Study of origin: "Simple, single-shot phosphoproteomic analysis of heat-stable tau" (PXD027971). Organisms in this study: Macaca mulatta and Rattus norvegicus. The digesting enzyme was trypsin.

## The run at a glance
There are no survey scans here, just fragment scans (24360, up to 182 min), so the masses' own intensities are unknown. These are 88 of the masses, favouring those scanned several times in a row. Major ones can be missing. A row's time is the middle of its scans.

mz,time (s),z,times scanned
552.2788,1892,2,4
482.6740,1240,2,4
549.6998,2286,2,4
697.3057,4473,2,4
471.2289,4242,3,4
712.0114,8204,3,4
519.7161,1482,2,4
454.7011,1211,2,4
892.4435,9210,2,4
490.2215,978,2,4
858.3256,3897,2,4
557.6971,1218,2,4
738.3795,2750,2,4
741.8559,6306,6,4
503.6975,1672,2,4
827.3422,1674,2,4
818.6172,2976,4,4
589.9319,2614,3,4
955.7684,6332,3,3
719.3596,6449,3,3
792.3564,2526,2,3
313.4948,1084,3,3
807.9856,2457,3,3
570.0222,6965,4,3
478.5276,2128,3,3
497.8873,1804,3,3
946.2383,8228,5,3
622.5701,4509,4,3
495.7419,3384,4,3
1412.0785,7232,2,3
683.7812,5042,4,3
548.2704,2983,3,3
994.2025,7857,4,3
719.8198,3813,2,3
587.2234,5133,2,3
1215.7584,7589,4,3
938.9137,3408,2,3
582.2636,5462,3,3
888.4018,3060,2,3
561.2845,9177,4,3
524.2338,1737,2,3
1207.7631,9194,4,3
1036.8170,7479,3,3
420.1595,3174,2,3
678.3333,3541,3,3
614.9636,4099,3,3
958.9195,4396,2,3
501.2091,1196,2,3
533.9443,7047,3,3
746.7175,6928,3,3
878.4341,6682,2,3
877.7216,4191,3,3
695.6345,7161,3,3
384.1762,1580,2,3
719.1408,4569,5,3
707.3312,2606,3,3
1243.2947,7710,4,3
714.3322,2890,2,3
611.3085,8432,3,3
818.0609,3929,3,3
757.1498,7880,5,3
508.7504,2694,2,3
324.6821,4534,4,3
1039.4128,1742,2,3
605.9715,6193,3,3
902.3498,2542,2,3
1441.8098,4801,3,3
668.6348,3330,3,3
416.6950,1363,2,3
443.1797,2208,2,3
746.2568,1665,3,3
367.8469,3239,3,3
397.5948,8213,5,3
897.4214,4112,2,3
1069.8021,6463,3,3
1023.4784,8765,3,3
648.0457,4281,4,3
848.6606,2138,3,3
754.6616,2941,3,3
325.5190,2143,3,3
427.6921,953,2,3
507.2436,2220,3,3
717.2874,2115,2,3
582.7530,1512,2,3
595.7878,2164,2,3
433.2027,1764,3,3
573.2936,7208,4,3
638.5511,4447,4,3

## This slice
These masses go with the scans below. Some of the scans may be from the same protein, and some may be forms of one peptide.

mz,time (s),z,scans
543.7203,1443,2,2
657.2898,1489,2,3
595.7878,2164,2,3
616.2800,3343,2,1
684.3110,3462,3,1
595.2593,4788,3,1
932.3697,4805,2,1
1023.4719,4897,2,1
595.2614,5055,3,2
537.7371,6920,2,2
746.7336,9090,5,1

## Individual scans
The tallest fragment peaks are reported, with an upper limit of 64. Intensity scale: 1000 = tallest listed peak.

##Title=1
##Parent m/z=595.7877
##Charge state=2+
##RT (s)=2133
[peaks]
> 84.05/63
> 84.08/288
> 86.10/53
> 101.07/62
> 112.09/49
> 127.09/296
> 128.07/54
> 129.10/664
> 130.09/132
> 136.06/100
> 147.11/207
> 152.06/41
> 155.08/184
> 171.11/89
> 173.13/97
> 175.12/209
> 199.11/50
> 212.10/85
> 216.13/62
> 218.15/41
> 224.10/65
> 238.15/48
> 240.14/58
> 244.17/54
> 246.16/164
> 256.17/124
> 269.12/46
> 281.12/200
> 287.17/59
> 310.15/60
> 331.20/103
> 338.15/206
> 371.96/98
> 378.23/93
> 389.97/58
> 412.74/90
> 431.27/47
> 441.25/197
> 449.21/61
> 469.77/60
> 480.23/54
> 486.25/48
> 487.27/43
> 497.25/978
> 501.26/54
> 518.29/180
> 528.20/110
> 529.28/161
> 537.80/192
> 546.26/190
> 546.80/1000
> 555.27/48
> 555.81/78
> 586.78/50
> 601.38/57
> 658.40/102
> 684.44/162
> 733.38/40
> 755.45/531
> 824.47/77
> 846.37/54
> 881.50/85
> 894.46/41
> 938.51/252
Ions assigned: y1 at 175.12, y3 at 431.27, y5 at 601.38, y6 at 658.40, y7 at 755.45, y7++ at 378.23, b2 at 155.08, b3 at 212.10, b4 at 269.12, y8-H3PO4 at 824.47, y8-H3PO4++ at 412.74, y9-H3PO4 at 881.50, y9-H3PO4++ at 441.25, y10-H3PO4 at 938.51, y11-H3PO4++ at 518.29, b5-H3PO4 at 338.15, a2 at 127.09, prec-H3PO4++ at 546.80, prec-H2O++ at 586.78, int. GL at 171.11, immonium Q-NH3 at 84.05, immonium K-NH3 at 84.08, immonium L/I at 86.10, immonium Q at 101.07, immonium R-NH3 at 112.09
Best candidate: GPGGS(+79.97)PGGLQKR (high)

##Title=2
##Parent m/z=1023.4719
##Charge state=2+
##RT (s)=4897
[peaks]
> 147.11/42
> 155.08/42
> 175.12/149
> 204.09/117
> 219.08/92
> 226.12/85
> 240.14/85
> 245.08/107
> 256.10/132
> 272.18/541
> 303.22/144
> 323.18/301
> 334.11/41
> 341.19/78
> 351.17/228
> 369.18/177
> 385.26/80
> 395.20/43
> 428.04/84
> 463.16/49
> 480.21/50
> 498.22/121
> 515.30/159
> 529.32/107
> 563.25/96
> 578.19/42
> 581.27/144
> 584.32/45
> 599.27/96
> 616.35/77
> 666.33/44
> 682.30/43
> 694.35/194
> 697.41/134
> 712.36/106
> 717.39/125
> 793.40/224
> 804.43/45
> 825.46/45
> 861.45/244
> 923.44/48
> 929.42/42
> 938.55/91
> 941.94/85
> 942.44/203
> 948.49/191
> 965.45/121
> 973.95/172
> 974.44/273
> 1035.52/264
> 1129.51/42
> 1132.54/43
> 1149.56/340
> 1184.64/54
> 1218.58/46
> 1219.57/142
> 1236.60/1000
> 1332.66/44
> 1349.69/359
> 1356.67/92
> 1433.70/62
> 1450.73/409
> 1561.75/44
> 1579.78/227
Ions assigned: y1 at 175.12, y2 at 272.18, b4 at 395.20, b6 at 581.27, b7 at 694.35, b9 at 974.44, y3-H3PO4 at 341.19, b6-H2O at 563.25
Best candidate: GHLSEGLVT(+79.97)KWYRS(+79.97)PR (medium) / GHLSEGLVTKWY(+79.97)RS(+79.97)PR (very low)
Positional isomers that this scan does not fully resolve.

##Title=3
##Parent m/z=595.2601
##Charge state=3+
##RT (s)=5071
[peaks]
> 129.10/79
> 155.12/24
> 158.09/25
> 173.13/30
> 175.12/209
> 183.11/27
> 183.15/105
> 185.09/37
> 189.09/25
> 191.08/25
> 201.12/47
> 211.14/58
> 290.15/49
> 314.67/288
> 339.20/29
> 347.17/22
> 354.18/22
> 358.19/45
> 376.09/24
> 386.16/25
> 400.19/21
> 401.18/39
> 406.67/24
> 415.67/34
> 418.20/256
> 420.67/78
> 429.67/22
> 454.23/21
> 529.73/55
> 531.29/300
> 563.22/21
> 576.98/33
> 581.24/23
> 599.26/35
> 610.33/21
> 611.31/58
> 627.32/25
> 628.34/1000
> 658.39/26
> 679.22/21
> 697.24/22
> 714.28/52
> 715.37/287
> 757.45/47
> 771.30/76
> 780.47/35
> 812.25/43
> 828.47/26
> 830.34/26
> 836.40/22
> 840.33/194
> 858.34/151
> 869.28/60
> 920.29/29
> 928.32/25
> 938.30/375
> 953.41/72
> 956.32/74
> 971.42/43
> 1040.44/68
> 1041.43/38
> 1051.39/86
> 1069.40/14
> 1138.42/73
Ions assigned: y1 at 175.12, y2 at 290.15, y3 at 418.20, y4 at 531.29, y5 at 628.34, y5++ at 314.67, y6 at 715.37, y6++ at 358.19, y7 at 828.47, b3 at 376.09, b6 at 697.24, b7 at 812.25, b8 at 869.28, b9 at 956.32, b10 at 1069.40, y1-NH3 at 158.09, y3-H2O at 400.19, y3-NH3 at 401.18, y5-H2O at 610.33, y5-NH3 at 611.31, b2-H2O at 191.08, b6-H3PO4 at 599.26, b6-H2O at 679.22, b7-H3PO4 at 714.28, b8-H3PO4 at 771.30, b8-H3PO4++ at 386.16, b9-H3PO4 at 858.34, b9-H2O at 938.30, b9-H3PO4++ at 429.67, b10-H3PO4 at 971.42, b10-H2O at 1051.39, b11-H2O at 1138.42, b11-H3PO4++ at 529.73, a9 at 928.32, int. SL-CO at 173.13, int. SL-H2O at 183.11, int. PL-CO at 183.15, int. PS at 185.09, int. SL at 201.12, int. PL at 211.14, int. PLQ at 339.20, int. PLQD at 454.23
Best candidate: (-17.03)-QPS(+79.97)PSHDGSLSPLQDR (fairly high)

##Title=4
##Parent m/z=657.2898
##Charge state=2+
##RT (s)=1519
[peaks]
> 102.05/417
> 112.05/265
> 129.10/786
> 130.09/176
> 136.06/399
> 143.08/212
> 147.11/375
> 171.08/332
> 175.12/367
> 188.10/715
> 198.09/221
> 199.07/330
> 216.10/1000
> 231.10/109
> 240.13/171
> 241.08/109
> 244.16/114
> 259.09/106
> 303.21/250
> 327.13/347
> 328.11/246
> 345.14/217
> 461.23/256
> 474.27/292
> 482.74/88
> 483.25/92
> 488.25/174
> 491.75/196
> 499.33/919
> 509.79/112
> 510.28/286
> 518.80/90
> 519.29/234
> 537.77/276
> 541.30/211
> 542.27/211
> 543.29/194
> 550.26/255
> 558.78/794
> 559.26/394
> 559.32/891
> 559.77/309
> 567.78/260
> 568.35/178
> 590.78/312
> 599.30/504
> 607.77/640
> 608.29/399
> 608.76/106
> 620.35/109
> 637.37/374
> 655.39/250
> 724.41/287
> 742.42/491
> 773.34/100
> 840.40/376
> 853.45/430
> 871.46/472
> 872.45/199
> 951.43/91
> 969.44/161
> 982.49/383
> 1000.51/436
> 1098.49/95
Ions assigned: y1 at 147.11, y2 at 303.21, y4 at 499.33, y7 at 840.40, y8 at 969.44, y9 at 1098.49, b2 at 216.10, b3 at 345.14, y1-H2O at 129.10, y1-NH3 at 130.09, y5-H3PO4 at 568.35, y6-H3PO4 at 655.39, y7-H3PO4 at 742.42, y8-H3PO4 at 871.46, y8-H2O at 951.43, y9-H3PO4 at 1000.51, b2-H2O at 198.09, b2-NH3 at 199.07, b3-H2O at 327.13, b3-NH3 at 328.11, a2 at 188.10, immonium E at 102.05
Best candidate: NTEESSS(+79.97)PVRK (high)

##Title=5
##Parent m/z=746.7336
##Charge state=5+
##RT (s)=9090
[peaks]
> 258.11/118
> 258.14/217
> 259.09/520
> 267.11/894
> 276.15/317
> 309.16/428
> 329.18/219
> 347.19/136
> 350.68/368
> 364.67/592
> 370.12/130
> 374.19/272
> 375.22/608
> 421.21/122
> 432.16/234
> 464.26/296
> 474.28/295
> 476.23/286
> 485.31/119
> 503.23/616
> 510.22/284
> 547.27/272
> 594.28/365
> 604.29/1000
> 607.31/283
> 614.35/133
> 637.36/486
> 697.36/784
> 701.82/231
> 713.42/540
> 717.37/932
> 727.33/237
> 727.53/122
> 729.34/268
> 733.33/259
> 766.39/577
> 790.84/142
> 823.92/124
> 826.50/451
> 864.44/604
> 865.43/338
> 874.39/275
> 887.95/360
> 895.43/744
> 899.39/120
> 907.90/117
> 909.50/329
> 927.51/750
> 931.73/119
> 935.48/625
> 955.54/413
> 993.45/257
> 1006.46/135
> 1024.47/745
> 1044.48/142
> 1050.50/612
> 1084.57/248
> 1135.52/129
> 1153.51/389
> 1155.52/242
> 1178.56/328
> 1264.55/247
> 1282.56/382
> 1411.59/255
Ions assigned: y3 at 347.19, y4 at 476.23, y5 at 547.27, y6 at 604.29, y7 at 717.37, y8 at 864.44, y9 at 935.48, y10 at 1050.50, y11++ at 594.28, y13++ at 733.33, y14++ at 790.84, y16++ at 907.90, b3 at 374.19, b4 at 503.23, b6++ at 364.67, b7++ at 421.21, y3-H2O at 329.18, y7-NH3++ at 350.68, int. GAE at 258.11
Best candidate: VHHEPQLS(+79.97)DKVHNDAQSFDYDHDAFLGAEEAK (medium) / VHHEPQLSDKVHNDAQS(+79.97)FDYDHDAFLGAEEAK (very low)
Positional isomers that this scan does not fully resolve.

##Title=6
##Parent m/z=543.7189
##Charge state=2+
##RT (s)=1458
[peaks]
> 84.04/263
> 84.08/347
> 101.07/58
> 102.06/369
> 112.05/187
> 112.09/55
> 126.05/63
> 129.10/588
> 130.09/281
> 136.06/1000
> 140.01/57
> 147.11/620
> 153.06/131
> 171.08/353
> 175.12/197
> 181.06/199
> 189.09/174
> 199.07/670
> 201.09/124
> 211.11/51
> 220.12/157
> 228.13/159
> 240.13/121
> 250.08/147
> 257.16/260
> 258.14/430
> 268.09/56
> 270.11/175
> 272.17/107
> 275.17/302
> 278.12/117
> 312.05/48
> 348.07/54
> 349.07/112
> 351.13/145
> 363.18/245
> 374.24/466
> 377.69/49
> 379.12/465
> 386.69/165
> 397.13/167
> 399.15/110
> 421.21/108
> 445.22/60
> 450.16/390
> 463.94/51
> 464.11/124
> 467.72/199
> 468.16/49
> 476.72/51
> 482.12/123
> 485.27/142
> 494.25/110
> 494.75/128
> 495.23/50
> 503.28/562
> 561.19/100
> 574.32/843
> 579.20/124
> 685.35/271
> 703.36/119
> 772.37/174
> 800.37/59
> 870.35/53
Ions assigned: y1 at 147.11, y2 at 275.17, y3 at 374.24, y4 at 503.28, y5 at 574.32, y6 at 703.36, y7 at 870.35, y1-H2O at 129.10, y1-NH3 at 130.09, y2-H2O at 257.16, y2-NH3 at 258.14, y4-H2O at 485.27, y6-H2O at 685.35, y7-H3PO4 at 772.37, y7-H3PO4++ at 386.69, b2-H2O at 199.07, a1 at 102.06, a2 at 189.09, int. EA at 201.09, int. VQ at 228.13, immonium E-H2O at 84.04, immonium K-NH3 at 84.08, immonium Q at 101.07
Best candidate: ESS(+79.97)EAEVQK (fairly high)

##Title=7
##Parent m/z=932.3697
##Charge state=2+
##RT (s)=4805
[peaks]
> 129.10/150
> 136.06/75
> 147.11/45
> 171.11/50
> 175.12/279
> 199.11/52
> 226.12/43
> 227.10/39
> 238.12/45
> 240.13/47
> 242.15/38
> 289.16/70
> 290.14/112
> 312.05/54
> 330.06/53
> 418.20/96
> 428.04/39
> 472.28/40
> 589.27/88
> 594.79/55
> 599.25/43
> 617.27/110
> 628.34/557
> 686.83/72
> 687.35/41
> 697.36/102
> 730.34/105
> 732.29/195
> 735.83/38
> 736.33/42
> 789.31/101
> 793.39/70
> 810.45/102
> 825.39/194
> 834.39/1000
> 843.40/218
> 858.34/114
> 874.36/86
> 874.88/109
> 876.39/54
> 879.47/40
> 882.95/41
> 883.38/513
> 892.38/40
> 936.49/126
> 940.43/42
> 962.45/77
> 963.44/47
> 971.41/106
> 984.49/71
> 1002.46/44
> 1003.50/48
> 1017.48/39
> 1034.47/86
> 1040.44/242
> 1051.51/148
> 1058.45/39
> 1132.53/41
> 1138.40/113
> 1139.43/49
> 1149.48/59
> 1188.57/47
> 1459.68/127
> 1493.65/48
Against scan 3, the neutral mass is about 79.97 Da heavier. Shared peaks include scan 3's y1, y2, y3 and y5.
Ions assigned: y1 at 175.12, y2 at 290.14, y3 at 418.20, y5 at 628.34, b6 at 617.27, b7 at 732.29, b8 at 789.31, y6-H3PO4 at 697.36, y7-H3PO4 at 810.45, y9-H3PO4 at 1034.47, y10-H3PO4 at 1149.48, y13-H3PO4++ at 735.83, b6-H2O at 599.25, b9-H3PO4 at 858.34, b10-H3PO4 at 971.41, b11-H3PO4 at 1138.40, a6 at 589.27, prec-H3PO4++ at 883.38, y13-H3PO4++ isotope at 736.33
Best candidate: (-17.03)-QPSPSHDGS(+79.97)LS(+79.97)PLQDR (high)

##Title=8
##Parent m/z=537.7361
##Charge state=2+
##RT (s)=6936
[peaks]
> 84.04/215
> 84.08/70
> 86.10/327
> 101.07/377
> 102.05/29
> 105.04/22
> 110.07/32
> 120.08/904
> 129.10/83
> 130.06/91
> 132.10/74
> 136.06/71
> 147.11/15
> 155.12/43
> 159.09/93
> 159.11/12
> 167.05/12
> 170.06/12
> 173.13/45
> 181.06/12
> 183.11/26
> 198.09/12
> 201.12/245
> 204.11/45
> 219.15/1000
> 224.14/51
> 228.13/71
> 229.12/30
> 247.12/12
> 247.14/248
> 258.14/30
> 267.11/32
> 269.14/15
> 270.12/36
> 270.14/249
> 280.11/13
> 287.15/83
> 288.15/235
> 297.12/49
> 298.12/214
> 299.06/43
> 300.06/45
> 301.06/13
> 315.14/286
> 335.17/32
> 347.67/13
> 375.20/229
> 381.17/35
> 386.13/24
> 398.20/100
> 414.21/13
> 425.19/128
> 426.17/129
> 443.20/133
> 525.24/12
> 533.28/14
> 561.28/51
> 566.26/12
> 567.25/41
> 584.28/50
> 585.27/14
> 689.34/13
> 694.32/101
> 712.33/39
Ions assigned: y1 at 132.10, y3 at 386.13, b2 at 247.14, b3 at 375.20, b4 at 561.28, b5 at 689.34, y2-H3PO4 at 201.12, y3-H3PO4 at 288.15, a2 at 219.15, a4 at 533.28, int. VQ at 228.13, int. QW-CO at 287.15, int. QW at 315.14, int. VQW at 414.21, int. QWQ at 443.20, immonium Q-NH3 at 84.04, immonium L/I at 86.10, immonium Q at 101.07, immonium F at 120.08, immonium W at 159.09
Best candidate: FVQWQSS(+79.97)I (low) / FVQWQS(+79.97)SI (low)
Positional isomers that this scan does not fully resolve.

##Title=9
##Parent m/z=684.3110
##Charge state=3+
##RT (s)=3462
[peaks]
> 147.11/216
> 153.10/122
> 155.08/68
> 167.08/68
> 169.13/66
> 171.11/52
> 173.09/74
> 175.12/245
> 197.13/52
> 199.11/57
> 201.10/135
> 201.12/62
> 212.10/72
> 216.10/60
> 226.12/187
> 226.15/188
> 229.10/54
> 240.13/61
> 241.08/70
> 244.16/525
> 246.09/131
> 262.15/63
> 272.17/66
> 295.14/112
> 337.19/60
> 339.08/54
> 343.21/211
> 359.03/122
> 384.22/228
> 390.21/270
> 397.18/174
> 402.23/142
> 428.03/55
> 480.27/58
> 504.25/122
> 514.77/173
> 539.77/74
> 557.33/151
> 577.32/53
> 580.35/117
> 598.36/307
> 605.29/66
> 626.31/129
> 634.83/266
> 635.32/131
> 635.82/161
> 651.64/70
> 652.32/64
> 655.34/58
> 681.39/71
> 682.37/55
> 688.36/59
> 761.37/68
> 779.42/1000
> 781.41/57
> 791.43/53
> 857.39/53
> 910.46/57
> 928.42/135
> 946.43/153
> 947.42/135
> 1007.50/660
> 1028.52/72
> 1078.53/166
Ions assigned: y1 at 175.12, y3 at 343.21, y4 at 480.27, y6 at 682.37, y7 at 779.42, y7++ at 390.21, y8 at 910.46, y9 at 1007.50, y9++ at 504.25, y10 at 1078.53, y10++ at 539.77, y12++ at 652.32, b2 at 155.08, b4 at 397.18, b10-H3PO4 at 946.43, prec-H3PO4+++ at 651.64
Best candidate: GPQNPSS(+79.97)PQAPMPTTHPAR (medium) / GPQNPS(+79.97)SPQAPMPTTHPAR (very low)
Positional isomers that this scan does not fully resolve.

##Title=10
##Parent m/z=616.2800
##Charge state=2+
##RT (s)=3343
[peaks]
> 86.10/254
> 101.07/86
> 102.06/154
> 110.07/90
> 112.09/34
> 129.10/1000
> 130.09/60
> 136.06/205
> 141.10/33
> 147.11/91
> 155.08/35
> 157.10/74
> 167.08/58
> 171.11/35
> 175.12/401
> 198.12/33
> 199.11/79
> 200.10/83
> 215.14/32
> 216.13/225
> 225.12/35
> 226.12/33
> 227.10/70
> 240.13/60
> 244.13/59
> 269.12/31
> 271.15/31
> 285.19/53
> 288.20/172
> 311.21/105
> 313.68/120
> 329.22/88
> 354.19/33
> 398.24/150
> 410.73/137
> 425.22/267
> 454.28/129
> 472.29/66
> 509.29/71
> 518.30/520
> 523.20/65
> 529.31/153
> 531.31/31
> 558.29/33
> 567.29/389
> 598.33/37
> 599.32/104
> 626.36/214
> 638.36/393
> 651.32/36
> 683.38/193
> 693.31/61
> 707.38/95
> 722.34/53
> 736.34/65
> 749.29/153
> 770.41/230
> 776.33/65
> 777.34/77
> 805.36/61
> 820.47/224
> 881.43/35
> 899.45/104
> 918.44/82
Ions assigned: y1 at 175.12, y2 at 288.20, y4 at 472.29, y6 at 736.34, b2 at 216.13, b3 at 329.22, y4-H2O at 454.28, y6-H3PO4 at 638.36, y7-H3PO4 at 805.36, y8-H3PO4 at 918.44, b2-H2O at 198.12, b2-NH3 at 199.11, b3-H2O at 311.21, b4-H3PO4 at 398.24, prec-H3PO4++ at 567.29, immonium L/I at 86.10, immonium R-NH3 at 112.09
Best candidate: SKLS(+79.97)PS(+79.97)PSLR (fairly high) / SKLS(+79.97)PSPS(+79.97)LR (very low)
Positional isomers that this scan does not fully resolve.

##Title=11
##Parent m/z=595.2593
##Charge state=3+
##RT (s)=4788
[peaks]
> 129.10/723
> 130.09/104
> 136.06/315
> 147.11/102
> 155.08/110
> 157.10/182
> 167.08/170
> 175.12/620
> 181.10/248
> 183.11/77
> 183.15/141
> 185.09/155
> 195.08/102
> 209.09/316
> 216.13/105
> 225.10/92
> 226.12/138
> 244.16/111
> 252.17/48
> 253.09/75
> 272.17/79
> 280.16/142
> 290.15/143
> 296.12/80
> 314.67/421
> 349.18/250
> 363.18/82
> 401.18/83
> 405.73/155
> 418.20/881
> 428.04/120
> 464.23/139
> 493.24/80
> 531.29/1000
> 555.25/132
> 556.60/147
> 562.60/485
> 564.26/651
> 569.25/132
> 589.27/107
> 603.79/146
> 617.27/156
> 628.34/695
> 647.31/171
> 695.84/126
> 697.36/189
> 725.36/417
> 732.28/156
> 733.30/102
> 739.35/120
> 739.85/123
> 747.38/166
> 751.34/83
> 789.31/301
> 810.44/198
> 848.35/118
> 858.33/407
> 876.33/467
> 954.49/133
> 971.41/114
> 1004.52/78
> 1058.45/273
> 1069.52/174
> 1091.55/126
The same precursor as scan 3, but 5 min earlier. A modification may sit on another residue here, which would move the fragments between the two sites. Shared peaks include that scan's y1, y2, y3, y4, y5 and y5++.
Ions assigned: y1 at 175.12, y2 at 290.15, y3 at 418.20, y4 at 531.29, y5 at 628.34, y5++ at 314.67, b2 at 209.09, b3 at 296.12, b6 at 617.27, b8 at 789.31, y3-NH3 at 401.18, y6-H3PO4 at 697.36, y6-H3PO4++ at 349.18, y7-H3PO4 at 810.44, y7-H3PO4++ at 405.73, y9-H3PO4 at 954.49, y10-H3PO4 at 1069.52, y11-H3PO4++ at 603.79, y12-H3PO4++ at 647.31, y13-H3PO4++ at 695.84, y14-H3PO4++ at 739.35, b9-H2O at 858.33, b10-H2O at 971.41, b11-H3PO4 at 1058.45, a2 at 181.10, a6 at 589.27, prec-H3PO4+++ at 562.60, int. PS-CO at 157.10, int. PS-H2O at 167.08, int. PS at 185.09, int. SH at 225.10, int. HD at 253.09, y14-H3PO4++ isotope at 739.85
Best candidate: (-17.03)-QPSPSHDGSLS(+79.97)PLQDR (high)

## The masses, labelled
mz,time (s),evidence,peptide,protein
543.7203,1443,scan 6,ESS(+79.97)EAEVQK,BAT2 N-terminal domain-containing protein (G7MFB9)
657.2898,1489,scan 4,NTEESSS(+79.97)PVRK,ZC3H13
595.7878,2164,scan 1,GPGGS(+79.97)PGGLQKR,PPP1R14A
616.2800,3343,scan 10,SKLS(+79.97)PS(+79.97)PSLR (site uncertain),ZC3H13
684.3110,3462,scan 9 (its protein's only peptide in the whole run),GPQNPSS(+79.97)PQAPMPTTHPAR (site uncertain),FRS3 (rests on one peptide)
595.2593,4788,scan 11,(-17.03)-QPSPSHDGSLS(+79.97)PLQDR,PPP1R14A
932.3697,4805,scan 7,(-17.03)-QPSPSHDGS(+79.97)LS(+79.97)PLQDR,PPP1R14A
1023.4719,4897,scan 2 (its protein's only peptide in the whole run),GHLSEGLVT(+79.97)KWYRS(+79.97)PR (site uncertain),Mapk6 (rests on one peptide)
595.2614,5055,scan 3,(-17.03)-QPS(+79.97)PSHDGSLSPLQDR,PPP1R14A
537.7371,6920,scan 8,FVQWQSS(+79.97)I (site uncertain),Ttyh1
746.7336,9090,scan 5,VHHEPQLS(+79.97)DKVHNDAQSFDYDHDAFLGAEEAK (site uncertain),CALU

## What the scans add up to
- Scans 1, 3, 7 and 11: 2 peptides of Protein phosphatase 1 regulatory subunit 14 (PPP1R14A, F6XFX8). These scans cover residues 22-33 and 126-141 of its 147 residues.
- Scans 4 and 10: 2 peptides of Zinc finger CCCH-type containing 13 (ZC3H13, F7HQZ5). These scans cover residues 104-114 and 204-213 of its 1697 residues.